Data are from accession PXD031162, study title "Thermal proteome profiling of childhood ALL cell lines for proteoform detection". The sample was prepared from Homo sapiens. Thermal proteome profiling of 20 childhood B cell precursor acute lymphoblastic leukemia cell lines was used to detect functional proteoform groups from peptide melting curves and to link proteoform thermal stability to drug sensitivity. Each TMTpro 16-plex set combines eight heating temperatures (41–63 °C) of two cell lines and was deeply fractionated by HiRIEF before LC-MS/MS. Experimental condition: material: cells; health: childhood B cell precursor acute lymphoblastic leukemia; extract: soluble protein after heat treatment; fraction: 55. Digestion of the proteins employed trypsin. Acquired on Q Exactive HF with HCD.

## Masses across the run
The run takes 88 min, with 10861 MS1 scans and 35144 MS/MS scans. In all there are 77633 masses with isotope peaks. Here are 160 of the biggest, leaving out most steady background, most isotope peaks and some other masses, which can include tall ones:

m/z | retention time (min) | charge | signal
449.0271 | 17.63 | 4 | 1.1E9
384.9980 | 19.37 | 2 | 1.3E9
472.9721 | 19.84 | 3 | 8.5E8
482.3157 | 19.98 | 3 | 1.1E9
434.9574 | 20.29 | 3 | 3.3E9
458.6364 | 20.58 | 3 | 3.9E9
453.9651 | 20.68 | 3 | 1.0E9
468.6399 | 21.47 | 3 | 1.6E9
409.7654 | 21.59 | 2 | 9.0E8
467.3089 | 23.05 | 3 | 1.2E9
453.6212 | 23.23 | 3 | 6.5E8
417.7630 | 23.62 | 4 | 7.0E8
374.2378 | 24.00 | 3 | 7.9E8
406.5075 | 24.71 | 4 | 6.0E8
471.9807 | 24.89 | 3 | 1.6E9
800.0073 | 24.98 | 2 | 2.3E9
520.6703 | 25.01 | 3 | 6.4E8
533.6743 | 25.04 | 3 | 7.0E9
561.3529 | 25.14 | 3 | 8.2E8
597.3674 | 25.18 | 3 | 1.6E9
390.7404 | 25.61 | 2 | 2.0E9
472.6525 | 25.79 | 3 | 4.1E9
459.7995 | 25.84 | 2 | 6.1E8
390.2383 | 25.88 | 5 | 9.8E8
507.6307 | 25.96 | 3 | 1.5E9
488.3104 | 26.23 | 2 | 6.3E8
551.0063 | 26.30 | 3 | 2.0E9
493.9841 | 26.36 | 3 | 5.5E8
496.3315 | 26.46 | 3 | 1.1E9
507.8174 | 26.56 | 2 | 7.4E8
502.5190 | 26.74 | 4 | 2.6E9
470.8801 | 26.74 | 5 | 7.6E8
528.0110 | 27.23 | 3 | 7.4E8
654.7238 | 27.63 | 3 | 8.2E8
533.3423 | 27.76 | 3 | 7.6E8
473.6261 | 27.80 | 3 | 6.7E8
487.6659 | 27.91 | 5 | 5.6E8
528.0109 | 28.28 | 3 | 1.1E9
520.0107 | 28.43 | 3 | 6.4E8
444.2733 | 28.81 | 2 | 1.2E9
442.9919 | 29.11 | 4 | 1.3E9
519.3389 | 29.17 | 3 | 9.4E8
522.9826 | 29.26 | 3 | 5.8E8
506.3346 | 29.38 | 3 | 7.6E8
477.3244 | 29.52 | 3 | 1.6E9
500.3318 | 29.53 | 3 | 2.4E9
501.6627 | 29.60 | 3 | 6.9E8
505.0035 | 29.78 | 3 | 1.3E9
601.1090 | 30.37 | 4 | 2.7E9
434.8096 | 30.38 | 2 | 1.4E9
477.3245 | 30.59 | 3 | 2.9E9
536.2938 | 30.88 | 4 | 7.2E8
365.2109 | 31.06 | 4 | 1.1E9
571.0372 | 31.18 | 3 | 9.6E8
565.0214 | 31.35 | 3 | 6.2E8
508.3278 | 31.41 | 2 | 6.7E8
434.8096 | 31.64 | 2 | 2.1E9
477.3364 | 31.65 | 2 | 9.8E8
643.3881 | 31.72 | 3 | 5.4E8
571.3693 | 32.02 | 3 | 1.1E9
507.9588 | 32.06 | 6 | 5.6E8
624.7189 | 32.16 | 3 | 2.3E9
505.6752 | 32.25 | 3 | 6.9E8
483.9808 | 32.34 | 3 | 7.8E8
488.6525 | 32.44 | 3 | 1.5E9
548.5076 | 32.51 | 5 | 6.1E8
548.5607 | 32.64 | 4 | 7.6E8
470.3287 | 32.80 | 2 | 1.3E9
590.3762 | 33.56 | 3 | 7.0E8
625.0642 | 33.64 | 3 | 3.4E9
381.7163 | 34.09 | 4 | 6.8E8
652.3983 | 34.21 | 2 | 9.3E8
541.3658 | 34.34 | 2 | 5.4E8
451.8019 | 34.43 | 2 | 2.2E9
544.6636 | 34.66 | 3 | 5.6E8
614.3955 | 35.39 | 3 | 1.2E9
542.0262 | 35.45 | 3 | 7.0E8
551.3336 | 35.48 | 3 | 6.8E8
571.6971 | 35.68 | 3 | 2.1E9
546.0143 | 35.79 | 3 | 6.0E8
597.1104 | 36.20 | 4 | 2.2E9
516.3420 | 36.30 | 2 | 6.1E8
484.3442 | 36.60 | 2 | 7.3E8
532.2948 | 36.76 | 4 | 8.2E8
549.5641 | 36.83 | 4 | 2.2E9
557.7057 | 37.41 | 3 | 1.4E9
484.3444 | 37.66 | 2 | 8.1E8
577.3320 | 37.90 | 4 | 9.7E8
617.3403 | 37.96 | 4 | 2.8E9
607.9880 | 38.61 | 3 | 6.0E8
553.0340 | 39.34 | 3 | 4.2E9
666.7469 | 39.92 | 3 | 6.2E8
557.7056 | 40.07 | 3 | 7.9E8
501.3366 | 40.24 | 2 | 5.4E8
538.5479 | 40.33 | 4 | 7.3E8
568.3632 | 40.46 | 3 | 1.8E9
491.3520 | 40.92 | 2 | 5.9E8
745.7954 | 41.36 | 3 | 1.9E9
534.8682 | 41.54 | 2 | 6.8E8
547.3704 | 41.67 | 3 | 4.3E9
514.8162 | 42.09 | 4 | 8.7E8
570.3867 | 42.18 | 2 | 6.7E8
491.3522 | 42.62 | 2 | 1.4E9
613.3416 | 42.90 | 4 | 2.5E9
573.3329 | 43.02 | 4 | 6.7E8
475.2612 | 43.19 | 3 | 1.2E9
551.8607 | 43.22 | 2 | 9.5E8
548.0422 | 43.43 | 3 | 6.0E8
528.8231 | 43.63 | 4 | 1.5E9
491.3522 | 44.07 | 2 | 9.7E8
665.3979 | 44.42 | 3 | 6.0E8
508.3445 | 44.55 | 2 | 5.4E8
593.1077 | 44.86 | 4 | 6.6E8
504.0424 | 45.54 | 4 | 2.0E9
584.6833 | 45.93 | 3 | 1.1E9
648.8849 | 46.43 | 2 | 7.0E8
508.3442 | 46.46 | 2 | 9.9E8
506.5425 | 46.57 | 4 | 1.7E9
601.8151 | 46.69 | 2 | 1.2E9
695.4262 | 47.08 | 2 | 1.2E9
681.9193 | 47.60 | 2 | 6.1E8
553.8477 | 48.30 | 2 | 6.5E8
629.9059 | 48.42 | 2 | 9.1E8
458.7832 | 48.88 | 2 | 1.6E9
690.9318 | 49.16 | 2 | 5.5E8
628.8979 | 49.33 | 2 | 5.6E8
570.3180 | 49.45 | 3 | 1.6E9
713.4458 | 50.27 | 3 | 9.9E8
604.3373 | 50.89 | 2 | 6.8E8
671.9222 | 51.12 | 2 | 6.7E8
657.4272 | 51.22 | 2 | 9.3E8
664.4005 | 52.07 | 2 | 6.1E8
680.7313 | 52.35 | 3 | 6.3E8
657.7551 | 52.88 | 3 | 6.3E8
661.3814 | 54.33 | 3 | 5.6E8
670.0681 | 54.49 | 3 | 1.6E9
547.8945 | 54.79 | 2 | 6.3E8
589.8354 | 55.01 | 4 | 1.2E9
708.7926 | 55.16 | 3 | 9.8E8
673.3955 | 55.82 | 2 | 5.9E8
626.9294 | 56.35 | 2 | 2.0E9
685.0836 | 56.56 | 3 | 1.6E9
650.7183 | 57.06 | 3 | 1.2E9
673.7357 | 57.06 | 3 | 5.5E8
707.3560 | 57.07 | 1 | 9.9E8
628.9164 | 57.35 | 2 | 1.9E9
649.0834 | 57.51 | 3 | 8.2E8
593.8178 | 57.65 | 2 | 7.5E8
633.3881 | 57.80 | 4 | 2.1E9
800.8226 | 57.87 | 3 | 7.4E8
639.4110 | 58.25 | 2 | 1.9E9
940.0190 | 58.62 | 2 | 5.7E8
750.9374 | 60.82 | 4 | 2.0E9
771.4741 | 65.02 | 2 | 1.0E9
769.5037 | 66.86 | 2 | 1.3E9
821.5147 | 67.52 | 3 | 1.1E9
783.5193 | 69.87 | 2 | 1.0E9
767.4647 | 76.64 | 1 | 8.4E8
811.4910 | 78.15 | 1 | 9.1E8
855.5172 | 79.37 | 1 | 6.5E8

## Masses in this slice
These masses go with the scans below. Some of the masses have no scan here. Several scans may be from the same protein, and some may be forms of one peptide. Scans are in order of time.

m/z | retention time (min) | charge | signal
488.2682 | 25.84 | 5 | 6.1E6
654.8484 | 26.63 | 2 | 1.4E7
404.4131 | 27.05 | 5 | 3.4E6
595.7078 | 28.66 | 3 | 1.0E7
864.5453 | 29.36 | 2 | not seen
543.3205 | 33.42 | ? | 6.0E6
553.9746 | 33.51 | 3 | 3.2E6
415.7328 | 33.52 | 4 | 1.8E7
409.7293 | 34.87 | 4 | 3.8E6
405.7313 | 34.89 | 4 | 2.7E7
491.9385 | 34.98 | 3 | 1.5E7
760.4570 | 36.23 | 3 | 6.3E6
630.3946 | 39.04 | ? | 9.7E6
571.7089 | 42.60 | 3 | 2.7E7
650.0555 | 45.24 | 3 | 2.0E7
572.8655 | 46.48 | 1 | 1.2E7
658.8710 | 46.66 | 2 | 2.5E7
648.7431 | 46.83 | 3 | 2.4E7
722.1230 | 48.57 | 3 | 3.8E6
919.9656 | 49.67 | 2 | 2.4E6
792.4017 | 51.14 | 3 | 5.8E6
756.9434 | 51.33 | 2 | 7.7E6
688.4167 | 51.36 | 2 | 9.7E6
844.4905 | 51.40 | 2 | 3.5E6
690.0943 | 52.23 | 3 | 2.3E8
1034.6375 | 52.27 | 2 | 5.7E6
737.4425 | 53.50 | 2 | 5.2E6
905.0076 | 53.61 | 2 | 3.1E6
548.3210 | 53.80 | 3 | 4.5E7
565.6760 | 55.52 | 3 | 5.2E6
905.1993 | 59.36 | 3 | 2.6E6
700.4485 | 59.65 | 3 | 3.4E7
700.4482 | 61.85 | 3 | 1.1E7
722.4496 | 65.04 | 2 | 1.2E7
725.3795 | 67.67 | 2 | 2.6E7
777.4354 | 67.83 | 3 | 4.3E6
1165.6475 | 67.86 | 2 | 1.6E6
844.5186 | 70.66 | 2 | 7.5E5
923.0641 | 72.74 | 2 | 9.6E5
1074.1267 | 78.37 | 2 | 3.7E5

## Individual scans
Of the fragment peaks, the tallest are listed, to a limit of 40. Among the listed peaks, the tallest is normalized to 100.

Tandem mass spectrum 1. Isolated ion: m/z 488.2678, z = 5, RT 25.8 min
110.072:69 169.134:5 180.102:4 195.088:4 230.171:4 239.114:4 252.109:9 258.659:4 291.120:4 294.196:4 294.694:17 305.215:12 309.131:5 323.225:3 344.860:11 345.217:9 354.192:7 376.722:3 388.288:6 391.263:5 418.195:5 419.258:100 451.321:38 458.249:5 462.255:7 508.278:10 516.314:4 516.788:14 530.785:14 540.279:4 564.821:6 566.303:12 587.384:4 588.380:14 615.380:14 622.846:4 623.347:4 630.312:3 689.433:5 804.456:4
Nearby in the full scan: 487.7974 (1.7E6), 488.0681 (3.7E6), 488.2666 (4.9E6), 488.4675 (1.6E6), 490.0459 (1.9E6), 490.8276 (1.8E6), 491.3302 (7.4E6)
Fragment ions: y1 +K(tmtpro) at 451.321, y2 +H at 588.380, y2^2+ at 294.694, y3 +T at 689.433, y3^2+ at 345.217, y4 +D at 804.456, y6^2+ +M(ox)Q at 540.279, b1 +(tmtpro)-N at 419.258, b2 +P at 516.314, b3 +V at 615.380, b4^2+ +H at 376.722, b6^2+ +NG at 462.255, b7^2+ +H at 530.785, b7^3+ at 354.192, b8^2+ +A at 566.303, b9^2+ +L at 622.846, y5-17^2+ at 458.249, y6-64^2+ at 508.278, a1 at 391.263, a3 at 587.384, int(GH) at 195.088, int(TH) at 239.114, int(HN) at 252.109, int(HNG) at 309.131, Imm-H at 110.072, tag ion at 305.215, b9^2+ isotope at 623.347
Proposed sequence: (tmtpro)-NPVHNGHALLM(ox)QDTHK(tmtpro) with an M+1 precursor
Confidence: secure, 99%

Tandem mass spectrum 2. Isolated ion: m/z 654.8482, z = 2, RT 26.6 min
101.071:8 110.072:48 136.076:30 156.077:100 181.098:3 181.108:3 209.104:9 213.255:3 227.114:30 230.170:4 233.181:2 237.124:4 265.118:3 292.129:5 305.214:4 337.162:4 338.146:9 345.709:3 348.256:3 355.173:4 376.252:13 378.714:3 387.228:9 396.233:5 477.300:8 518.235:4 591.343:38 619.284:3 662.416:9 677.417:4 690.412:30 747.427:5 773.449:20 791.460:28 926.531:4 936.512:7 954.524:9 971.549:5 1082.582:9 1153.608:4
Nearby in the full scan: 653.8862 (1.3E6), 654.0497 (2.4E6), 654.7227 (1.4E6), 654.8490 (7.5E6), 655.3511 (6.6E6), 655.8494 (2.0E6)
Fragment ions: y1 +H at 156.077, y2 +A at 227.114, y3 +Q at 355.173, y4 +Y at 518.235, y5 +T at 619.284, b1 +(tmtpro)-A at 376.252, b2 +T at 477.300, b3 +N at 591.343, b4 +V at 690.412, b5 +T at 791.460, b6 +Y at 954.524, b7 +Q at 1082.582, y2-18 at 209.104, y3-18 at 337.162, y3-17 at 338.146, b5-18 at 773.449, b6-18 at 936.512, a1 at 348.256, a4 at 662.416, a6 at 926.531, int(TY-28) at 237.124, int(TY) at 265.118, int(YQ) at 292.129, Imm-Q at 101.071, Imm-H at 110.072, Imm-Y at 136.076, tag ion at 305.214
Proposed sequence: (tmtpro)-ATNVTYQAH
Confidence: secure, 99%

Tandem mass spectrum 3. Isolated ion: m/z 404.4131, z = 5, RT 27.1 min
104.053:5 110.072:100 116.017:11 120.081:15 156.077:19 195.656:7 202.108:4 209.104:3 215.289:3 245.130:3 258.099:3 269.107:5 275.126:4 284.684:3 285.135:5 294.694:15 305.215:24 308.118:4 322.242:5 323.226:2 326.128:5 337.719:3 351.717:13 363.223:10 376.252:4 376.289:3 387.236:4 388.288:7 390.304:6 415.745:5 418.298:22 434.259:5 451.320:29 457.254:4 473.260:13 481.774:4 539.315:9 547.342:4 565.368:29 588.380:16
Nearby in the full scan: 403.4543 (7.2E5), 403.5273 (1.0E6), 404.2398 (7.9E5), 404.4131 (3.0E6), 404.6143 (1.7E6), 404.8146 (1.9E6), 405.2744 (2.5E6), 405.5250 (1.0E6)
Fragment ions: y1 +K(tmtpro) at 451.320, y2 +H at 588.380, y2^2+ at 294.694, y3^2+ +H at 363.223, y5^2+ +GM at 457.254, b1 +(tmtpro)-I at 418.298, b2 +F at 565.368, b3^2+ +H at 351.717, b4^2+ +A at 387.236, b5^2+ +G at 415.745, b6^2+ +D at 473.260, a1 at 390.304, int(HA) at 209.104, int(MH) at 269.107, int(HH) at 275.126, int(FH) at 285.135, int(GMH) at 326.128, Imm-M at 104.053, Imm-H at 110.072, Imm-F at 120.081, tag ion at 305.215
Proposed sequence: (tmtpro)-IFHAGDC(cam)GMHHK(tmtpro)
Confidence: secure, 99%

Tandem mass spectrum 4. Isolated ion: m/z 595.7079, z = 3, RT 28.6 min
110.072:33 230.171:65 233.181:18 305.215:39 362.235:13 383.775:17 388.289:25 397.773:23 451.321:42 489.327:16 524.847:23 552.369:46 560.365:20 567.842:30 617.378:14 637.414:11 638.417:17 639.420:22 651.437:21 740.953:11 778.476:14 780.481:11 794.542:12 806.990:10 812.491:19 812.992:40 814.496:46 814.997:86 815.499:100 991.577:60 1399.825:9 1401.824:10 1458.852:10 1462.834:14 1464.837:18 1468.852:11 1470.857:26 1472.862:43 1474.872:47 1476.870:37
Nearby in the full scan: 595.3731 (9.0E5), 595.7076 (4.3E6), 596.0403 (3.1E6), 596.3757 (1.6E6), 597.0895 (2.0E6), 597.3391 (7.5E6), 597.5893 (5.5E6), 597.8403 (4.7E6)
Fragment ions: y1 +K(tmtpro) at 451.321, y2 +T at 552.369, y3 +V at 651.437, y4 +E at 780.481, y6 +PN at 991.577, b1 +(tmtpro)-G at 362.235, b2 +K(tmtpro) at 794.542, b2^2+ at 397.773, b5^2+ +PNE at 567.842, b6^2+ +V at 617.378, tag ion at 305.215
Proposed sequence: (tmtpro)-GK(tmtpro)PNEVTK(tmtpro)
Confidence: secure, 99%

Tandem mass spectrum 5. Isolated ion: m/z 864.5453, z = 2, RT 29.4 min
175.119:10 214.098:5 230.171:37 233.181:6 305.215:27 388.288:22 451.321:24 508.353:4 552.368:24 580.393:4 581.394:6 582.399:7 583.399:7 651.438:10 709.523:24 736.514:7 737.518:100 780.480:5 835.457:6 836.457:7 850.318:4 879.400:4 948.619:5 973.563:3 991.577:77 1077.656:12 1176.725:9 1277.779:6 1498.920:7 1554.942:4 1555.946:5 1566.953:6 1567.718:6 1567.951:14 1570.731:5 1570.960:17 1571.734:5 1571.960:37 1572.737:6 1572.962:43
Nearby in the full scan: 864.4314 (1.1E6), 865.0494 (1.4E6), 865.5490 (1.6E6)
Against scan 4, this peptide measures about 57.03 Da lighter. The peaks in common include that scan's y1, y2, y3, y4 and y6. Moved by the same mass: scan 4's b2 to 737.518 (b1 here).
Fragment ions: y1 +K(tmtpro) at 451.321, y2 +T at 552.368, y3 +V at 651.438, y4 +E at 780.480, y6 +PN at 991.577, b1 +(tmtpro)-K(tmtpro) at 737.518, b3 +PN at 948.619, b4 +E at 1077.656, b5 +V at 1176.725, b6 +T at 1277.779, y6-18 at 973.563, a1 at 709.523, tag ion at 305.215
Proposed sequence: (tmtpro)-K(tmtpro)PNEVTK(tmtpro)
Confidence: secure, 98%

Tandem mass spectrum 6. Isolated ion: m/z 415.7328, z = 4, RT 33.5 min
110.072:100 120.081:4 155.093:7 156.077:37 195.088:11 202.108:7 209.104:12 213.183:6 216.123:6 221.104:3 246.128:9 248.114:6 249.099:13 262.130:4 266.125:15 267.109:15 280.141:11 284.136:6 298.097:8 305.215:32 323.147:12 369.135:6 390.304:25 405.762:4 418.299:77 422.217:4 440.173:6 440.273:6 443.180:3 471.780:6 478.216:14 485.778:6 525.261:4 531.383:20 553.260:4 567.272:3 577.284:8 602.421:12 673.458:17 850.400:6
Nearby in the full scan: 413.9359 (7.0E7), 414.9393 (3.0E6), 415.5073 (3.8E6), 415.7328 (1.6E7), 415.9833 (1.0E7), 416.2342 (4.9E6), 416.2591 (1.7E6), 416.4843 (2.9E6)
Fragment ions: y1 +H at 156.077, y2 +Q at 284.136, y4 +GH at 478.216, y5 +V at 577.284, y7 +C(cam)I at 850.400, b1 +(tmtpro)-L at 418.299, b2 +L at 531.383, b3 +A at 602.421, b4 +A at 673.458, b5^2+ +H at 405.762, b6^2+ +C(cam) at 485.778, y2-18 at 266.125, y2-17 at 267.109, a1 at 390.304, int(GH) at 195.088, int(AH) at 209.104, int(AAH) at 280.141, int(HC(cam)) at 298.097, int(GHQ) at 323.147, int(AHC(cam)) at 369.135, int(VGHQ) at 422.217, int(AAHC(cam)) at 440.173, Imm-H at 110.072, tag ion at 305.215
Proposed sequence: (tmtpro)-LLAAHC(cam)IVGHQH
Confidence: secure, 99%

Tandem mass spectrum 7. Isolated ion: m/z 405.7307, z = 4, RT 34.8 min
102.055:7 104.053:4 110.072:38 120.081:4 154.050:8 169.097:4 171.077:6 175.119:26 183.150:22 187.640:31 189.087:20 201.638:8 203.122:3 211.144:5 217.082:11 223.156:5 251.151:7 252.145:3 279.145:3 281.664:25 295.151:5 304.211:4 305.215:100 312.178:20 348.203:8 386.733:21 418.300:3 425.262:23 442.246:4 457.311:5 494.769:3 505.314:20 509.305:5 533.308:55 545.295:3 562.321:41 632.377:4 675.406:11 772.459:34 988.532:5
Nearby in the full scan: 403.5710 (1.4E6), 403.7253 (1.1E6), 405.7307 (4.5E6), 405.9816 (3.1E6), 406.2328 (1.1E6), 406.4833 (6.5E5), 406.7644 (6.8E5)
Fragment ions: y1 +R at 175.119, y2 +H at 312.178, y3 +I at 425.262, y4 +H at 562.321, y4^2+ at 281.664, y5 +I at 675.406, y6 +P at 772.459, y6^2+ at 386.733, y8 +SE at 988.532, y8^2+ at 494.769, b2 +(tmtpro)-PM at 533.308, b3 +V at 632.377, y2-17 at 295.151, y4-17 at 545.295, y7-18^2+ at 442.246, a2 at 505.314, int(PI-28) at 183.150, int(SE-28) at 189.087, int(PI) at 211.144, int(SE) at 217.082, int(IH-28) at 223.156, int(IH) at 251.151, int(PIH) at 348.203, Imm-E at 102.055, Imm-M at 104.053, Imm-H at 110.072, tag ion at 305.215
Proposed sequence: (tmtpro)-PMVSEPIHIHR
Confidence: secure, 99%

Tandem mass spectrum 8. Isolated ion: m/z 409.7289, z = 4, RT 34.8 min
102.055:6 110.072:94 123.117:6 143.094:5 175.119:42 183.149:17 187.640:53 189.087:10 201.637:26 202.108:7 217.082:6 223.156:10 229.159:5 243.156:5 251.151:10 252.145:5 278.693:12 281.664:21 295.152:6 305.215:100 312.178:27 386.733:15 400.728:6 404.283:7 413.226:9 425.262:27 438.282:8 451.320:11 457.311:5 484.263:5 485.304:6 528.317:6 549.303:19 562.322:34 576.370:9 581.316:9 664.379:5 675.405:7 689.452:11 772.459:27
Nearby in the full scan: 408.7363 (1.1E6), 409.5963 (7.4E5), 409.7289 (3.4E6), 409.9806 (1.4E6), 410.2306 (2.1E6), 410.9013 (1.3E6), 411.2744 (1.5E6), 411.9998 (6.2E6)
Compared with scan 7, this peptide measures about 15.99 Da heavier. Recurring here: that scan's y1, y2, y3, y4, y4^2+, y5, y6 and y6^2+. Shifted by that mass: scan 7's b2 to 549.303.
Fragment ions: y1 +R at 175.119, y2 +H at 312.178, y3 +I at 425.262, y4 +H at 562.322, y4^2+ at 281.664, y5 +I at 675.405, y6 +P at 772.459, y6^2+ at 386.733, b2 +(tmtpro)-PM(ox) at 549.303, y2-17 at 295.152, b2-64 at 485.304, int(SE-28) at 189.087, int(SE) at 217.082, int(IH-28) at 223.156, int(IH) at 251.151, Imm-E at 102.055, Imm-H at 110.072, tag ion at 305.215
Proposed sequence: (tmtpro)-PM(ox)VSEPIHIHR
Confidence: secure, 99%

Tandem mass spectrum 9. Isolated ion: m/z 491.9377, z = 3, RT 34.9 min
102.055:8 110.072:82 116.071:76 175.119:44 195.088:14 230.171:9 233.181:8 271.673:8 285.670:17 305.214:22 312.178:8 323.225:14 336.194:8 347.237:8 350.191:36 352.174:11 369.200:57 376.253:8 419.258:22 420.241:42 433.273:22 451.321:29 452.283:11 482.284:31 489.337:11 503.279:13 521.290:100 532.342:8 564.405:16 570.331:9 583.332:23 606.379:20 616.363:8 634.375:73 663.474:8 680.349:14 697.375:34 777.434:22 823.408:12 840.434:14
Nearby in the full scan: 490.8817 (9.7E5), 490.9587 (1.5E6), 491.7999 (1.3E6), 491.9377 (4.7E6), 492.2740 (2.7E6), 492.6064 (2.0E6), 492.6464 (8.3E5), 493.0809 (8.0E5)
Fragment ions: y1 +R at 175.119, y2 +H at 312.178, y3 +G at 369.200, y4 +I at 482.284, y5 +T at 583.332, y6 +N at 697.375, y7 +E(me) at 840.434, b1 +(tmtpro)-D at 420.241, b2 +T at 521.290, b3 +L at 634.375, b4 +E(me) at 777.434, y3-17 at 352.174, y6-17 at 680.349, y7-17 at 823.408, b2-18 at 503.279, b3-18 at 616.363, a3 at 606.379, int(GH) at 195.088, Imm-H at 110.072, tag ion at 305.214
Proposed sequence: (tmtpro)-DTLE(me)NTIGHR
Confidence: probable, 90%

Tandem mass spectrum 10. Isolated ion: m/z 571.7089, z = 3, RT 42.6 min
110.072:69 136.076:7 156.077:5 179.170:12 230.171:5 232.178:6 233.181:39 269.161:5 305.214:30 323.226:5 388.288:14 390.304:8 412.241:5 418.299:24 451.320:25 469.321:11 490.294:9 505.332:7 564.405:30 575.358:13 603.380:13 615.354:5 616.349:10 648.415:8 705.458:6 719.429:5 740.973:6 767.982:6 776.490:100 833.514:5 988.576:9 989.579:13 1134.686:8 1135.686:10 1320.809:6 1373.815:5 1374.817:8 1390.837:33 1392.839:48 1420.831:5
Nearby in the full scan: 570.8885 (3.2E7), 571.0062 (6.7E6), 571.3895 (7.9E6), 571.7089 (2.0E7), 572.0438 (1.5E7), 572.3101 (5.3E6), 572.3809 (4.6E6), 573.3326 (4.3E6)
Fragment ions: y1 +K(tmtpro) at 451.320, y2 +L at 564.405, y4 +PD at 776.490, y6^2+ +SK(tmtpro) at 648.415, b1 +(tmtpro)-I at 418.299, b2 +S at 505.332, b3^2+ +K(tmtpro) at 469.321, b5^2+ +PD at 575.358, a1 at 390.304, tag ion at 305.214
Proposed sequence: (tmtpro)-ISK(tmtpro)PDLK(tmtpro)
Confidence: secure, 98%

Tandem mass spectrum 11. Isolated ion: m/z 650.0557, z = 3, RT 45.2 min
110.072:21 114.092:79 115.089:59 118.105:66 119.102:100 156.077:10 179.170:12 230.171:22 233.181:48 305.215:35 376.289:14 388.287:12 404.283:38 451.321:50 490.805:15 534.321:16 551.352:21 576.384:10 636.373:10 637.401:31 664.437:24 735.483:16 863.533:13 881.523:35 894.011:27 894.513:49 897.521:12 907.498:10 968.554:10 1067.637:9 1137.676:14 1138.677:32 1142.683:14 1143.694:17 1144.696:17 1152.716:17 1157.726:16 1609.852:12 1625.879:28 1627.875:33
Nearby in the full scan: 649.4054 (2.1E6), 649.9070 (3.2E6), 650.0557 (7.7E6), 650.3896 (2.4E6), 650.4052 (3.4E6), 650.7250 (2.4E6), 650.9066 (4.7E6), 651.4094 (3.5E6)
Fragment ions: y1 +K(tmtpro) at 451.321, y2 +W at 637.401, y4 +PF at 881.523, y5 +S at 968.554, b3^2+ +(tmtpro)-K(tmtpro)NE at 490.805, b4 +S at 1067.637, b4^2+ at 534.321, tag ion at 305.215
Proposed sequence: (tmtpro)-K(tmtpro)NESPFWK(tmtpro)
Confidence: secure, 99%

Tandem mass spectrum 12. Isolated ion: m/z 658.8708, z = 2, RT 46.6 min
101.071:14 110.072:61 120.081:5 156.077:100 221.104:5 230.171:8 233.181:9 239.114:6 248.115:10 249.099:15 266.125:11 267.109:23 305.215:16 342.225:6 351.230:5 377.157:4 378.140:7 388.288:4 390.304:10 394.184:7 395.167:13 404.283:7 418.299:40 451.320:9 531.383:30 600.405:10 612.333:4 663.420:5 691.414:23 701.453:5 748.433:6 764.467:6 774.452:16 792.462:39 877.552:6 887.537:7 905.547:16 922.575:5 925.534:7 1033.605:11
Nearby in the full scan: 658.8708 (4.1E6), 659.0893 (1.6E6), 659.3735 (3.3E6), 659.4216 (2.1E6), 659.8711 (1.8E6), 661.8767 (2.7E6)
Fragment ions: y1 +H at 156.077, b1 +(tmtpro)-L at 418.299, b2 +I at 531.383, b3 +C(cam) at 691.414, b4 +T at 792.462, b5 +I at 905.547, b6 +Q at 1033.605, y2-18 at 266.125, y2-17 at 267.109, y3-18 at 394.184, y3-17 at 395.167, b4-18 at 774.452, b5-18 at 887.537, a1 at 390.304, a3 at 663.420, a4 at 764.467, a5 at 877.552, Imm-Q at 101.071, Imm-H at 110.072, tag ion at 305.215
Proposed sequence: (tmtpro)-LIC(cam)TIQQH
Confidence: secure, 99%

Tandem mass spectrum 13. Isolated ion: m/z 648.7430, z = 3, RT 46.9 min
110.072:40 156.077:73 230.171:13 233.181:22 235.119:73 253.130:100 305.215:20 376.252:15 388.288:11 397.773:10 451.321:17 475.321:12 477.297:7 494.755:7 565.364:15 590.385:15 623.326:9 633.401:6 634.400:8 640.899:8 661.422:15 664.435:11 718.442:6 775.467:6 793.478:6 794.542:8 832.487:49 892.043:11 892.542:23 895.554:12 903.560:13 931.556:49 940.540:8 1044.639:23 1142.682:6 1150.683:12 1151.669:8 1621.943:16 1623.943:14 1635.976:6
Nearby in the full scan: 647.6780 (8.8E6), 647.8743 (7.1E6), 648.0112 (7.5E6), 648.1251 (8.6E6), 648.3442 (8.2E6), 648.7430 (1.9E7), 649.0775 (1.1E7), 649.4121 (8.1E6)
Fragment ions: y1 +K(tmtpro) at 451.321, y2 +N at 565.364, y3 +V at 664.435, y4 +E at 793.478, y5 +F at 940.540, y7 +PI at 1150.683, b2 +(tmtpro)-GK(tmtpro) at 794.542, b2^2+ at 397.773, b6^2+ at 640.899, y4-18 at 775.467, tag ion at 305.215
Proposed sequence: (tmtpro)-GK(tmtpro)PIFEVNK(tmtpro)
Confidence: probable, 90%

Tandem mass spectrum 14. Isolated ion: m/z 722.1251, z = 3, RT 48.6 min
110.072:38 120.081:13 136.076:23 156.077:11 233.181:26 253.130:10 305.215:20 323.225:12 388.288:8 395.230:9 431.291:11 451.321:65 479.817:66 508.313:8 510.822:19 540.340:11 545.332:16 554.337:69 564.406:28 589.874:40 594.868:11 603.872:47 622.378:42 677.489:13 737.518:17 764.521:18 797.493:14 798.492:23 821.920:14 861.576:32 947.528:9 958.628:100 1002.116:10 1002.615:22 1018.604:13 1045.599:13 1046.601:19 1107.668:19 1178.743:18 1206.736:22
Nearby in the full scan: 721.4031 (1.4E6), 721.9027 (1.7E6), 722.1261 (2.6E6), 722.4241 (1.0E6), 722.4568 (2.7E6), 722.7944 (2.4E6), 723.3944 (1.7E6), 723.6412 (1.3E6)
Fragment ions: y1 +K(tmtpro) at 451.321, y2 +L at 564.406, y3 +L at 677.489, y4 +S at 764.521, y5 +P at 861.576, y5^2+ at 431.291, y6 +P at 958.628, y6^2+ at 479.817, b1 +(tmtpro)-K(tmtpro) at 737.518, b4^2+ +GPE at 510.822, b5 +S at 1107.668, b5^2+ at 554.337, b6 +V at 1206.736, b6^2+ at 603.872, b4-18 at 1002.615, b5-18^2+ at 545.332, b6-18^2+ at 594.868, a6 at 1178.743, int(PPSL) at 395.230, int(PPSLL) at 508.313, tag ion at 305.215
Proposed sequence: (tmtpro)-K(tmtpro)GPESVPPSLLK(tmtpro)
Confidence: secure, 99%

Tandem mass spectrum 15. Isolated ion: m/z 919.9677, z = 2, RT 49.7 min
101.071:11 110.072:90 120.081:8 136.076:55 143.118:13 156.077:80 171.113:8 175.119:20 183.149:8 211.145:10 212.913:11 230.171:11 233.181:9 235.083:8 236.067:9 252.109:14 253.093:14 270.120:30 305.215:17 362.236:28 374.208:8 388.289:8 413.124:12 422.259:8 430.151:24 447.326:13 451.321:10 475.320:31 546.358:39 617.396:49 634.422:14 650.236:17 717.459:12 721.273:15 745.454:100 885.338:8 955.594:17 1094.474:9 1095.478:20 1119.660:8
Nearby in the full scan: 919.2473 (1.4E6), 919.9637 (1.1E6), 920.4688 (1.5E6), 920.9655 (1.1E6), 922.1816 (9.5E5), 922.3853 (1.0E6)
Fragment ions: y1 +H at 156.077, y2 +N at 270.120, y3 +C(cam) at 430.151, y5 +GY at 650.236, y6 +A at 721.273, y9 +PLY at 1094.474, b1 +(tmtpro)-G at 362.236, b2 +I at 475.320, b3 +A at 546.358, b4 +A at 617.396, b5 +Q at 745.454, b7 +PL at 955.594, y2-18 at 252.109, y2-17 at 253.093, y3-17 at 413.124, a2 at 447.326, a5 at 717.459, int(PL-28) at 183.149, int(PL) at 211.145, int(PLY) at 374.208, Imm-Q at 101.071, Imm-H at 110.072, Imm-Y at 136.076, tag ion at 305.215
Proposed sequence: (tmtpro)-GIAAQPLYAGYC(cam)NH
Confidence: secure, 99%

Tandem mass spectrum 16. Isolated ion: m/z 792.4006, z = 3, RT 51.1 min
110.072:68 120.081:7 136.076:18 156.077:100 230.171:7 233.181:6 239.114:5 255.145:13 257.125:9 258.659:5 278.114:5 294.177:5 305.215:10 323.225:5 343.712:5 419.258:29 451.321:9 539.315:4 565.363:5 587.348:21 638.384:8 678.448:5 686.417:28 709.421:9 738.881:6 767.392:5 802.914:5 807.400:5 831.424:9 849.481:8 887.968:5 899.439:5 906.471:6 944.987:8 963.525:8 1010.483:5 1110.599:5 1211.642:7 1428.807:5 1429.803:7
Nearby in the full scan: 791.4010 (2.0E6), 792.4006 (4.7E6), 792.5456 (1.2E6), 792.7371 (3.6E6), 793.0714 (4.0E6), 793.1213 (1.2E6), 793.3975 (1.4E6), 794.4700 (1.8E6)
Fragment ions: y1 +H at 156.077, y2 +V at 255.145, y9 at 899.439, b1 +(tmtpro)-N at 419.258, b3 +PA at 587.348, b4 +V at 686.417, b5 +Y at 849.481, b6 +N at 963.525, b7 +F at 1110.599, b8 +T at 1211.642, b10^2+ +HQ at 738.881, b11^2+ +G at 767.392, b12^2+ +A at 802.914, b13^2+ +G at 831.424, b14^2+ +L at 887.968, b15^2+ +N at 944.987, y10-17 at 1010.483, int(TH) at 239.114, int(QGA) at 257.125, int(YN) at 278.114, Imm-H at 110.072, Imm-F at 120.081, Imm-Y at 136.076, tag ion at 305.215
Proposed sequence: (tmtpro)-NPAVYNFTHQGAGLNMTVH
Confidence: secure, 99%

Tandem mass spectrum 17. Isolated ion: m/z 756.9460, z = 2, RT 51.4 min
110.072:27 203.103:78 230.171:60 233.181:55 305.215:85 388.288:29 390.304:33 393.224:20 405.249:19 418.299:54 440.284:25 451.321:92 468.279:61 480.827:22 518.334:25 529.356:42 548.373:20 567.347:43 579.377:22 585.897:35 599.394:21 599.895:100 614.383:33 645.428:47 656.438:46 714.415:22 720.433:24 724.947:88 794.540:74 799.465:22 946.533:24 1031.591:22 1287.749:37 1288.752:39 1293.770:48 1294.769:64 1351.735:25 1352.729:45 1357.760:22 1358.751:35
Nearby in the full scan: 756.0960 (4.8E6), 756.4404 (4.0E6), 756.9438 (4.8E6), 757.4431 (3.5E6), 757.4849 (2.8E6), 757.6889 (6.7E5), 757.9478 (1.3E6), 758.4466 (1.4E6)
Fragment ions: y1 +K(tmtpro) at 451.321, y2 +Q at 579.377, y4 +GY at 799.465, y5 +F at 946.533, b1 +(tmtpro)-Y at 468.279, b2 +V at 567.347, b3 +F at 714.415, a1 at 440.284, tag ion at 305.215
Proposed sequence: (tmtpro)-YVFGYQK(tmtpro)
Confidence: probable, 90%

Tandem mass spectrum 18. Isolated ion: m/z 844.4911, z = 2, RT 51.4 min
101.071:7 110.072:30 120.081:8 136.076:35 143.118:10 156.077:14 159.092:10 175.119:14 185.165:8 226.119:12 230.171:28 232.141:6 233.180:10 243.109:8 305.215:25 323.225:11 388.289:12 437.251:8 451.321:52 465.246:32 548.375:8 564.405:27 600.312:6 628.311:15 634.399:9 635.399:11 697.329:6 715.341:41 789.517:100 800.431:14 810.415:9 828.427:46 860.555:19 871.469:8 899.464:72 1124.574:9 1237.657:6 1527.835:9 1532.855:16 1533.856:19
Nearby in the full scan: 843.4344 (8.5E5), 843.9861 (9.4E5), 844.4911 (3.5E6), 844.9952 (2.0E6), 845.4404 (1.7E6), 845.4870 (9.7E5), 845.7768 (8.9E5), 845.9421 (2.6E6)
Fragment ions: y1 +K(tmtpro) at 451.321, y2 +I at 564.405, y4 +PQ at 789.517, y5 +A at 860.555, b1 +(tmtpro)-C(cam) at 465.246, b2 +Y at 628.311, b3 +S at 715.341, b4 +L at 828.427, b5 +A at 899.464, b7 +PQ at 1124.574, b8 +I at 1237.657, b3-18 at 697.329, b4-18 at 810.415, a1 at 437.251, a2 at 600.312, a4 at 800.431, a5 at 871.469, int(PQ) at 226.119, Imm-Q at 101.071, Imm-Y at 136.076, tag ion at 305.215
Proposed sequence: (tmtpro)-C(cam)YSLAPQIK(tmtpro)
Confidence: secure, 99%

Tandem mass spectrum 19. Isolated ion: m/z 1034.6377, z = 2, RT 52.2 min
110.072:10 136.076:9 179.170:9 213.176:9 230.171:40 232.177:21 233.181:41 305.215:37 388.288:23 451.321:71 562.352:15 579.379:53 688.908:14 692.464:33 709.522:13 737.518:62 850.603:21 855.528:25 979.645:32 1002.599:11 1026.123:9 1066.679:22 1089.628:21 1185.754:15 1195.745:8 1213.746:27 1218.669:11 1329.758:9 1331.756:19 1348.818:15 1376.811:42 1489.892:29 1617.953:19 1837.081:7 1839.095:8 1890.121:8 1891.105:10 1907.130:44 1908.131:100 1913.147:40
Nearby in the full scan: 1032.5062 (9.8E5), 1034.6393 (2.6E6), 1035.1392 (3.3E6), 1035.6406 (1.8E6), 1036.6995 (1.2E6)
Fragment ions: y1 +K(tmtpro) at 451.321, y2 +Q at 579.379, y3 +I at 692.464, y4 +Y at 855.528, y5 +F at 1002.599, y6 +S at 1089.628, y7 +E at 1218.669, y8 +L at 1331.756, b1 +(tmtpro)-K(tmtpro) at 737.518, b2 +L at 850.603, b3 +E at 979.645, b4 +S at 1066.679, b5 +F at 1213.746, b6 +Y at 1376.811, b6^2+ at 688.908, b7 +I at 1489.892, b8 +Q at 1617.953, y2-17 at 562.352, b5-18 at 1195.745, a1 at 709.522, a5 at 1185.754, a6 at 1348.818, precursor-17^2+ at 1026.123, Imm-Y at 136.076, tag ion at 305.215
Proposed sequence: (tmtpro)-K(tmtpro)LESFYIQK(tmtpro)
Confidence: secure, 99%

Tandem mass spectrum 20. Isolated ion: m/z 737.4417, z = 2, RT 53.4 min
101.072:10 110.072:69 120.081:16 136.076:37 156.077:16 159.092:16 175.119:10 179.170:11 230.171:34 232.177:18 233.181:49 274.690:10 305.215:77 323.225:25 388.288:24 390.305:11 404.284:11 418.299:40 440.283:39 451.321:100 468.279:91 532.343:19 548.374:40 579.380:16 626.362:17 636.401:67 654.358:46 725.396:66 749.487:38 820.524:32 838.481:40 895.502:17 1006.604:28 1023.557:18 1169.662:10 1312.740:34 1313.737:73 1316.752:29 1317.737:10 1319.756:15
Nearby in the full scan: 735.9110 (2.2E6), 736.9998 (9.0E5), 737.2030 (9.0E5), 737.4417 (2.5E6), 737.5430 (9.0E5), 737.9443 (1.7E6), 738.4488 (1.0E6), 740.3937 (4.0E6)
Fragment ions: y1 +K(tmtpro) at 451.321, y2 +Q at 579.380, y3 +G at 636.401, y4 +L at 749.487, y5 +A at 820.524, y6 +W at 1006.604, b1 +(tmtpro)-Y at 468.279, b2 +W at 654.358, b3 +A at 725.396, b4 +L at 838.481, b5 +G at 895.502, b6 +Q at 1023.557, a1 at 440.283, a2 at 626.362, Imm-Q at 101.072, Imm-Y at 136.076, Imm-W at 159.092, tag ion at 305.215
Proposed sequence: (tmtpro)-YWALGQK(tmtpro)
Confidence: secure, 99%

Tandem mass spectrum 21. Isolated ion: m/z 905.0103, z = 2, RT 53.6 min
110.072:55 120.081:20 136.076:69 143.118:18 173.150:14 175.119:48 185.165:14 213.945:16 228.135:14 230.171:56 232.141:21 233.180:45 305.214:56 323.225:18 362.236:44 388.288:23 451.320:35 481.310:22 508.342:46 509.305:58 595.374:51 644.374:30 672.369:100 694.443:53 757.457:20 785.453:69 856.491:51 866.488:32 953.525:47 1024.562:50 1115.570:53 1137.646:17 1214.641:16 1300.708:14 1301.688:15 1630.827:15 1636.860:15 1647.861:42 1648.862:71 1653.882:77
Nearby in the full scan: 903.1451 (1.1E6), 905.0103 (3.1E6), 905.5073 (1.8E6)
Fragment ions: y1 +K(tmtpro) at 451.320, y2 +G at 508.342, y3 +S at 595.374, y4 +V at 694.443, y6 +GD at 866.488, y7 +S at 953.525, y8 +A at 1024.562, y9 +I at 1137.646, y10 +Y at 1300.708, b1 +(tmtpro)-G at 362.236, b2 +F at 509.305, b3 +Y at 672.369, b4 +I at 785.453, b5 +A at 856.491, b8 +SGD at 1115.570, b9 +V at 1214.641, a2 at 481.310, a3 at 644.374, a4 at 757.457, Imm-F at 120.081, Imm-Y at 136.076, tag ion at 305.214
Proposed sequence: (tmtpro)-GFYIASGDVSGK(tmtpro)
Confidence: secure, 99%

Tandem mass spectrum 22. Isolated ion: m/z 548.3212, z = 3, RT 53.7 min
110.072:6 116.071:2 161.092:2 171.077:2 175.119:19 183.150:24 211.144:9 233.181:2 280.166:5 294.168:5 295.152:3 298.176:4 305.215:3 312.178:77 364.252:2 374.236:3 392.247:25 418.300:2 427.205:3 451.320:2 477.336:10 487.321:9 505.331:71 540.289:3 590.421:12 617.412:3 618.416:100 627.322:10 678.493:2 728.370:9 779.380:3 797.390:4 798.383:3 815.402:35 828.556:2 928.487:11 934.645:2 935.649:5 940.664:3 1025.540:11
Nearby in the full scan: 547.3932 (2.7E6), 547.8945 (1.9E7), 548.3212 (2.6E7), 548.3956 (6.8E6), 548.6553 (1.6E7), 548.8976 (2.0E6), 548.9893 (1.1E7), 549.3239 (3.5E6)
Fragment ions: y1 +R at 175.119, y2 +H at 312.178, y3 +D at 427.205, y4 +L at 540.289, y5 +S at 627.322, y6 +T at 728.370, y7 +S at 815.402, y8 +L at 928.487, y9 +P at 1025.540, b1 +(tmtpro)-S at 392.247, b2 +L at 505.331, b3 +L at 618.416, b5 +PL at 828.556, y2-18 at 294.168, y2-17 at 295.152, y7-18 at 797.390, y7-17 at 798.383, b2-18 at 487.321, a1 at 364.252, a2 at 477.336, a3 at 590.421, int(LP-28) at 183.150, int(LP) at 211.144, int(PLS-18) at 280.166, int(PLS) at 298.176, Imm-H at 110.072, tag ion at 305.215
Proposed sequence: (tmtpro)-SLLPLSTSLDHR
Confidence: secure, 99%

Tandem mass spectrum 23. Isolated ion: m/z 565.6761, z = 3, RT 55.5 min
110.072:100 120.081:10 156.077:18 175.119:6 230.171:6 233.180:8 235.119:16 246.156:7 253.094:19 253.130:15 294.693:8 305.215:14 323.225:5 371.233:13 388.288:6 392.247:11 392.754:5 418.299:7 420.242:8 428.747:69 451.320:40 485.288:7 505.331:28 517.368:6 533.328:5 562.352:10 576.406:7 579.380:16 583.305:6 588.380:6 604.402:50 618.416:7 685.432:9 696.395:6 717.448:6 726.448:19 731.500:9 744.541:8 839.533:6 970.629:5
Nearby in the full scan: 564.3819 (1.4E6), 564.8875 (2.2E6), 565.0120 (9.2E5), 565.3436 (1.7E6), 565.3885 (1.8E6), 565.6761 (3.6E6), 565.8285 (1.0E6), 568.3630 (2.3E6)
Fragment ions: y1 +K(tmtpro) at 451.320, y2 +Q at 579.380, y3 +F at 726.448, y4 +L at 839.533, b1 +(tmtpro)-S at 392.247, b2 +L at 505.331, b3 +V at 604.402, b4^2+ +H at 371.233, b5^2+ +D at 428.747, b6^2+ +L at 485.288, y2-17 at 562.352, a3 at 576.406, int(HD) at 253.094, Imm-H at 110.072, Imm-F at 120.081, tag ion at 305.215
Proposed sequence: (tmtpro)-SLVHDLFQK(tmtpro)
Confidence: secure, 99%

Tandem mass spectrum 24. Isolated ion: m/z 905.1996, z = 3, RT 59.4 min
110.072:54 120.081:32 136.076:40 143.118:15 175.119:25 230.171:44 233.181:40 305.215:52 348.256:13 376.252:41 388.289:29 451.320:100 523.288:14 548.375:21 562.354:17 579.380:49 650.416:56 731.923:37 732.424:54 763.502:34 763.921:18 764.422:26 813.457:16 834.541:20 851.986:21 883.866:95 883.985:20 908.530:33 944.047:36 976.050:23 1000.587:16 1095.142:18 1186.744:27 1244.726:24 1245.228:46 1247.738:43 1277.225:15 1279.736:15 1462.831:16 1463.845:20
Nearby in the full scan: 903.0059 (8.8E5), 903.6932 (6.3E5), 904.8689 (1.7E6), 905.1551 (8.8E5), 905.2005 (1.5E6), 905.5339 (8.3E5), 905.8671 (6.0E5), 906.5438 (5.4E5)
Fragment ions: none
Proposed sequence: no peptide assigned

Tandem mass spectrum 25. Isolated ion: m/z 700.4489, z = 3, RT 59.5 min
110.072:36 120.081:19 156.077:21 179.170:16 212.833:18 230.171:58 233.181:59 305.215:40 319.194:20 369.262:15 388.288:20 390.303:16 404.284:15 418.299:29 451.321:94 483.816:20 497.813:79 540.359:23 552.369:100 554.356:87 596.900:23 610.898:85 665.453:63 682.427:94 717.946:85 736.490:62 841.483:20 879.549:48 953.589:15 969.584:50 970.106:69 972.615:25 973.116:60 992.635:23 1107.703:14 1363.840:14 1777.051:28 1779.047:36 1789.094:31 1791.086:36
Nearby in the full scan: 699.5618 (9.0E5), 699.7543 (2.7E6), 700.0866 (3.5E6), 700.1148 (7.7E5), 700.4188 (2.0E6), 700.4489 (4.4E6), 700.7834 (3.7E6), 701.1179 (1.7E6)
Fragment ions: y1 +K(tmtpro) at 451.321, y2 +T at 552.369, y3 +L at 665.453, y4 +A at 736.490, y5 +E(me) at 879.549, y6 +L at 992.635, b1^2+ +(tmtpro)-K(tmtpro) at 369.262, b3^2+ +QE at 497.813, b4 +L at 1107.703, b4^2+ at 554.356, b5^2+ +L at 610.898, b6 +E(me) at 1363.840, b6^2+ at 682.427, b7^2+ +A at 717.946, tag ion at 305.215
Proposed sequence: (tmtpro)-K(tmtpro)QELLE(me)ALTK(tmtpro)
Confidence: probable, 90%

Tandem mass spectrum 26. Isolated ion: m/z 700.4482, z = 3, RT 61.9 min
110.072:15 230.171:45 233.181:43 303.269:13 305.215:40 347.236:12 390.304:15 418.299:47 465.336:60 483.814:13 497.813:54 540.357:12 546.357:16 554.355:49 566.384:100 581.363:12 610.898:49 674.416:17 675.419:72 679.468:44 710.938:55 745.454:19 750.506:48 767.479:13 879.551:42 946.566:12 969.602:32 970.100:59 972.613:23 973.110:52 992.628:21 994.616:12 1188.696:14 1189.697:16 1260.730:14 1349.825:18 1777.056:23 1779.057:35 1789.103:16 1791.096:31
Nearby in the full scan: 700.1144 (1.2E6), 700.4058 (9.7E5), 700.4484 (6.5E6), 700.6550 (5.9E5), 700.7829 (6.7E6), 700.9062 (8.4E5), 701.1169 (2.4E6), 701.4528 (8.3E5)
Fragment ions: none
Proposed sequence: unassigned

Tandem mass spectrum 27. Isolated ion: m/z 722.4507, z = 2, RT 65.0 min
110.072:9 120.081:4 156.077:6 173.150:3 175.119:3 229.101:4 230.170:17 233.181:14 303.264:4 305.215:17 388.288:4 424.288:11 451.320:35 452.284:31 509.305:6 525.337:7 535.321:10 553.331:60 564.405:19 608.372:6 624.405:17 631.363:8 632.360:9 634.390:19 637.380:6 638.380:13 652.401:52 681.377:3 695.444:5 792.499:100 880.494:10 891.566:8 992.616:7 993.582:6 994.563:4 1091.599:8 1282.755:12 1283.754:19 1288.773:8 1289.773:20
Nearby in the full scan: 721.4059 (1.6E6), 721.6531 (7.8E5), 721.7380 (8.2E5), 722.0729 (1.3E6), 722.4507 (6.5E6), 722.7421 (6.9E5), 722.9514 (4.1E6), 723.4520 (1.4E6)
Fragment ions: y1 +K(tmtpro) at 451.320, y2 +L at 564.405, y3 +M at 695.444, y4 +P at 792.499, y5 +V at 891.566, y6 +T at 992.616, b1 +(tmtpro)-F at 452.284, b2 +T at 553.331, b3 +V at 652.401, b5 +PM at 880.494, b6 +L at 993.582, b2-18 at 535.321, b3-18 at 634.390, a1 at 424.288, a2 at 525.337, a3 at 624.405, int(PM) at 229.101, Imm-F at 120.081, tag ion at 305.215
Proposed sequence: (tmtpro)-FTVPMLK(tmtpro)
Confidence: secure, 99%

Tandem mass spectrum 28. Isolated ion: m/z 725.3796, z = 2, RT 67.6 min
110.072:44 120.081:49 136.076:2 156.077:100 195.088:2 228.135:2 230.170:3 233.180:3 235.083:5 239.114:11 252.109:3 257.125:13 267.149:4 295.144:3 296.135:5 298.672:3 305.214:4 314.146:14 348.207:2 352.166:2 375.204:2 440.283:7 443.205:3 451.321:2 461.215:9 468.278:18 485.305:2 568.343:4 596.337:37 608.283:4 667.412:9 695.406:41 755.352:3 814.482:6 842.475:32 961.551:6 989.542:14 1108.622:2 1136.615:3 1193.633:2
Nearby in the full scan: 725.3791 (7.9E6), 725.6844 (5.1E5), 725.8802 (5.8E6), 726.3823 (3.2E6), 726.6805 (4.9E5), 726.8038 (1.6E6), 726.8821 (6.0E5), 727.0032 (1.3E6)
Fragment ions: y1 +H at 156.077, y2 +T at 257.125, y3 +G at 314.146, y4 +F at 461.215, y5 +F at 608.283, y6 +F at 755.352, b1 +(tmtpro)-Y at 468.278, b2 +Q at 596.337, b3 +V at 695.406, b4 +F at 842.475, b5 +F at 989.542, b6 +F at 1136.615, b7 +G at 1193.633, y2-18 at 239.114, y3-18 at 296.135, y4-18 at 443.205, a1 at 440.283, a2 at 568.343, a3 at 667.412, a4 at 814.482, a5 at 961.551, a6 at 1108.622, int(QV) at 228.135, int(FF-28) at 267.149, int(FF) at 295.144, int(FFG) at 352.166, int(QVF) at 375.204, Imm-H at 110.072, Imm-F at 120.081, Imm-Y at 136.076, tag ion at 305.214
Proposed sequence: (tmtpro)-YQVFFFGTH
Confidence: secure, 99%

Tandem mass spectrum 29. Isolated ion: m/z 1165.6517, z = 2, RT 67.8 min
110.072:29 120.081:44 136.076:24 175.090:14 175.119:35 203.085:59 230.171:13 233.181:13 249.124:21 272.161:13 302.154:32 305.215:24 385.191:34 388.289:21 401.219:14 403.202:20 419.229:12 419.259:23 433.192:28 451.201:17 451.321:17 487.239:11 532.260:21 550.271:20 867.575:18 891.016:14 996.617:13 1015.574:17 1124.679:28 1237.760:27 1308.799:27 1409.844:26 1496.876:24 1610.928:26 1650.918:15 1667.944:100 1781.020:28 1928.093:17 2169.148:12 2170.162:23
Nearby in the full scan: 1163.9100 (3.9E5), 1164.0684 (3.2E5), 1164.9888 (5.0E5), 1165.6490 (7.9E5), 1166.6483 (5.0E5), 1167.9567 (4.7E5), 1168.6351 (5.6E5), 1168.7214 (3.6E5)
Fragment ions: y1 +R at 175.119, y4 +LFK(tmtpro) at 867.575, y5 +E at 996.617, y6 +Q at 1124.679, y7 +I at 1237.760, y8 +A at 1308.799, y9 +T at 1409.844, y10 +S at 1496.876, y11 +N at 1610.928, y12 +G at 1667.944, y13 +I at 1781.020, y13^2+ at 891.016, y14 +F at 1928.093, b2 +MA at 203.085, b3 +V at 302.154, b4 +T at 403.202, b5 +F at 550.271, y12-17 at 1650.918, b4-18 at 385.191, b5-18 at 532.260, a2 at 175.090, int(TF) at 249.124, int(AVT) at 272.161, int(AVTF) at 419.229, Imm-F at 120.081, tag ion at 305.215
Proposed sequence: MAVTFIGNSTAIQELFK(tmtpro)R
Confidence: secure, 99%

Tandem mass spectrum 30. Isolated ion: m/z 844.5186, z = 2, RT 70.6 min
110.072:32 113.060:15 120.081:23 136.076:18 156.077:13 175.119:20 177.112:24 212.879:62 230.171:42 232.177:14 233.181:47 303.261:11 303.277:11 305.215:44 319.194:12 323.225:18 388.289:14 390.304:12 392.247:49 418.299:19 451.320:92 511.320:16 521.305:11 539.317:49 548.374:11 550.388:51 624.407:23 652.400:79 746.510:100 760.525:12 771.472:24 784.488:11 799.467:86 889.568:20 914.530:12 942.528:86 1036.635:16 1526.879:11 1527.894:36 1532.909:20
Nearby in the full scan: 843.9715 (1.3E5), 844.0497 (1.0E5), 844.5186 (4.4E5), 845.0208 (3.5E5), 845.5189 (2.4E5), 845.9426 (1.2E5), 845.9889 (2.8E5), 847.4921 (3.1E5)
Fragment ions: y1 +K(tmtpro) at 451.320, y2 +V at 550.388, y4 +PV at 746.510, y5 +E(me) at 889.568, y6 +F at 1036.635, b1 +(tmtpro)-S at 392.247, b2 +F at 539.317, b3 +L at 652.400, b4 +F at 799.467, b5 +E(me) at 942.528, b2-18 at 521.305, a2 at 511.320, a3 at 624.407, a4 at 771.472, a5 at 914.530, Imm-F at 120.081, tag ion at 305.215
Proposed sequence: (tmtpro)-SFLFE(me)PVVK(tmtpro)
Confidence: probable, 90%

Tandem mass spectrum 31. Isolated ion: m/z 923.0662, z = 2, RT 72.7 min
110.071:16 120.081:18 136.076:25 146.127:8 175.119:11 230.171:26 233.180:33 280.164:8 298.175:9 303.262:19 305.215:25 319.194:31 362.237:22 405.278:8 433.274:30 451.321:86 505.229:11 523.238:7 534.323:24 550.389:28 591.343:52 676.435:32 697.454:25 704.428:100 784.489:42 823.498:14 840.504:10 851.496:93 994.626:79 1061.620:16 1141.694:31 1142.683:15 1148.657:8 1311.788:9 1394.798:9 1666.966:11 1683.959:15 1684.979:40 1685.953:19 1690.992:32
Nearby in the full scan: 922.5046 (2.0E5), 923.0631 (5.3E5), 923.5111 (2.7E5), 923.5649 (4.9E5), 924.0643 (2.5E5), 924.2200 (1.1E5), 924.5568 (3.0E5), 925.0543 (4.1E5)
Fragment ions: y1 +K(tmtpro) at 451.321, y2 +V at 550.389, y3 +F at 697.454, y4 +S at 784.489, y6 +PL at 994.626, y7 +F at 1141.694, b1 +(tmtpro)-G at 362.237, b2 +A at 433.274, b3 +T at 534.323, b4 +G at 591.343, b5 +I at 704.428, b6 +F at 851.496, b9 +PLS at 1148.657, b11 +FV at 1394.798, a2 at 405.278, a5 at 676.435, a6 at 823.498, int(PLS-18) at 280.164, int(PLS) at 298.175, Imm-F at 120.081, tag ion at 305.215
Proposed sequence: (tmtpro)-GATGIFPLSFVK(tmtpro)
Confidence: secure, 99%

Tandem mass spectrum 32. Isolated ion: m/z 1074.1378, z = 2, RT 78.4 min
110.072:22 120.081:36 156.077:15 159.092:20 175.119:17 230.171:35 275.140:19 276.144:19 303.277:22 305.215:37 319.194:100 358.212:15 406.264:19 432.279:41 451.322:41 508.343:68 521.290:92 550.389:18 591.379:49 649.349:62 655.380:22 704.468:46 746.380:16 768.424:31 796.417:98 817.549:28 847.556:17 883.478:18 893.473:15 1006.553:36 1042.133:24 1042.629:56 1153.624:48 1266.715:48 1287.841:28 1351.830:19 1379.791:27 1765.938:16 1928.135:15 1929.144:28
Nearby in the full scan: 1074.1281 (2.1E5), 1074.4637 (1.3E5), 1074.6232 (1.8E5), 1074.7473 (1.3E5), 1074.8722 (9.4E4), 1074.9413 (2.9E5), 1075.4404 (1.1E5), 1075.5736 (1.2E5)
Fragment ions: y1 +K(tmtpro) at 451.322, y2 +G at 508.343, y3 +M(ox) at 655.380, y9 at 1351.830, b1 +(tmtpro)-T at 406.264, b2 +D at 521.290, b3 +Q at 649.349, b4 +F at 796.417, b5 +P at 893.473, b6 +L at 1006.553, b7 +F at 1153.624, b8 +L at 1266.715, b9 +I at 1379.791, y3-64 at 591.379, y4-64 at 704.468, y5-64 at 817.549, y9-64 at 1287.841, a4 at 768.424, precursor-64^2+ at 1042.133, int(FPL) at 358.212, Imm-F at 120.081, tag ion at 305.215, precursor-64^2+ isotope at 1042.629
Proposed sequence: (tmtpro)-TDQFPLFLIIM(ox)GK(tmtpro)
Confidence: probable, 90%

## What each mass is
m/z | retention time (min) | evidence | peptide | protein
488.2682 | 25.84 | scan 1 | (tmtpro)-NPVHNGHALLM(ox)QDTHK(tmtpro) with an M+1 precursor | PAPSS1
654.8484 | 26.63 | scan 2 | (tmtpro)-ATNVTYQAH | PAPSS1
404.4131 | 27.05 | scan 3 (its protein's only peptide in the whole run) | (tmtpro)-IFHAGDC(cam)GMHHK(tmtpro) | MGAT2 (rests on one peptide)
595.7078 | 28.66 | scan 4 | (tmtpro)-GK(tmtpro)PNEVTK(tmtpro) | SLC16A1
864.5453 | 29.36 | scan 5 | (tmtpro)-K(tmtpro)PNEVTK(tmtpro) | SLC16A1
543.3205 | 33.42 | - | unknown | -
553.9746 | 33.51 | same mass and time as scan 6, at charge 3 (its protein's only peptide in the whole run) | (tmtpro)-LLAAHC(cam)IVGHQH | NRBP1 (rests on one peptide)
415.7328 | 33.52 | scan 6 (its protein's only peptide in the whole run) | (tmtpro)-LLAAHC(cam)IVGHQH | NRBP1 (rests on one peptide)
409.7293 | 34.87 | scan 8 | (tmtpro)-PM(ox)VSEPIHIHR | PPIP5K2
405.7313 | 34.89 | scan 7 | (tmtpro)-PMVSEPIHIHR | PPIP5K2
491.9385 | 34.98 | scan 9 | (tmtpro)-DTLE(me)NTIGHR | ECI1
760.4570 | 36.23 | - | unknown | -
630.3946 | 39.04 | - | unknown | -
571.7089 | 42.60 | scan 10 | (tmtpro)-ISK(tmtpro)PDLK(tmtpro) | MAP1A
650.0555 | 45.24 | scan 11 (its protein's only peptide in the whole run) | (tmtpro)-K(tmtpro)NESPFWK(tmtpro) | MKI67 (rests on one peptide)
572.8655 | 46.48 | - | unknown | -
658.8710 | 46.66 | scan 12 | (tmtpro)-LIC(cam)TIQQH | GEMIN5
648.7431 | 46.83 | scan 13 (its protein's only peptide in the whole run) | (tmtpro)-GK(tmtpro)PIFEVNK(tmtpro) | SCYL2 (rests on one peptide)
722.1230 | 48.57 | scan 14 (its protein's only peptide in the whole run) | (tmtpro)-K(tmtpro)GPESVPPSLLK(tmtpro) | FOCAD (rests on one peptide)
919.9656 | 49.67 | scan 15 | (tmtpro)-GIAAQPLYAGYC(cam)NH | HEXB
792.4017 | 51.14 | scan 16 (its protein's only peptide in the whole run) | (tmtpro)-NPAVYNFTHQGAGLNMTVH | MYO1G (rests on one peptide)
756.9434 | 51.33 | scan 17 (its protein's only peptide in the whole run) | (tmtpro)-YVFGYQK(tmtpro) | SHCBP1 (rests on one peptide)
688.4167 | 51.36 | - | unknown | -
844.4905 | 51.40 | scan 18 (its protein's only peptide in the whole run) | (tmtpro)-C(cam)YSLAPQIK(tmtpro) | ASS1 (rests on one peptide)
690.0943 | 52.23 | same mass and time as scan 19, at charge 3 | (tmtpro)-K(tmtpro)LESFYIQK(tmtpro) | HEXB
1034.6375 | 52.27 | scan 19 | (tmtpro)-K(tmtpro)LESFYIQK(tmtpro) | HEXB
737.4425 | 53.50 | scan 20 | (tmtpro)-YWALGQK(tmtpro) | MAP1A
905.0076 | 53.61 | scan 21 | (tmtpro)-GFYIASGDVSGK(tmtpro) | WDR1
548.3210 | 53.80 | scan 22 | (tmtpro)-SLLPLSTSLDHR | GEMIN5
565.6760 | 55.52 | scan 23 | (tmtpro)-SLVHDLFQK(tmtpro) | SMC4
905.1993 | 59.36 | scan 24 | unknown | -
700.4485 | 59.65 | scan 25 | (tmtpro)-K(tmtpro)QELLE(me)ALTK(tmtpro) | XRCC6
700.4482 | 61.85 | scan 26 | unknown | -
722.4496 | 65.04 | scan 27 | (tmtpro)-FTVPMLK(tmtpro) | XRCC6
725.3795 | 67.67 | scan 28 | (tmtpro)-YQVFFFGTH | HDGF (or a close relative)
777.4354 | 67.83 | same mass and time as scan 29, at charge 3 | MAVTFIGNSTAIQELFK(tmtpro)R | TUBB
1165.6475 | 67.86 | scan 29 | MAVTFIGNSTAIQELFK(tmtpro)R | TUBB
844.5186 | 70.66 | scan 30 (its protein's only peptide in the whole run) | (tmtpro)-SFLFE(me)PVVK(tmtpro) | PPP4R3A (rests on one peptide)
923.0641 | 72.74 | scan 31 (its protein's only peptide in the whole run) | (tmtpro)-GATGIFPLSFVK(tmtpro) | NCF4 (rests on one peptide)
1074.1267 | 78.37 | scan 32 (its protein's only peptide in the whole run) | (tmtpro)-TDQFPLFLIIM(ox)GK(tmtpro) | FAF1 (rests on one peptide)

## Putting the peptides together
- Scans 1 and 2: 2 peptides of Bifunctional 3'-phosphoadenosine 5'-phosphosulfate synthase 1 (PAPSS1, O43252). These scans cover residues 25-33 and 422-437 of its 624 residues.
- Scans 4 and 5: 2 peptides of Monocarboxylate transporter 1 (SLC16A1, P53985). These scans cover residues 472-479 of its 500 residues.
- Scans 10 and 20: 2 peptides of Microtubule-associated protein 1A (MAP1A, P78559). These scans cover residues 459-465 and 1555-1561 of its 2803 residues.
- Scans 12 and 22: 2 peptides of Gem-associated protein 5 (GEMIN5, Q8TEQ6). These scans cover residues 570-577 and 847-858 of its 1508 residues.
- Scans 15 and 19: 2 peptides of Beta-hexosaminidase subunit beta (HEXB, P07686). These scans cover residues 382-390 and 540-553 of its 556 residues.
- Scans 25 and 27: 2 peptides of X-ray repair cross-complementing protein 6 (XRCC6, P12956). These scans cover residues 576-582 and 596-605 of its 609 residues.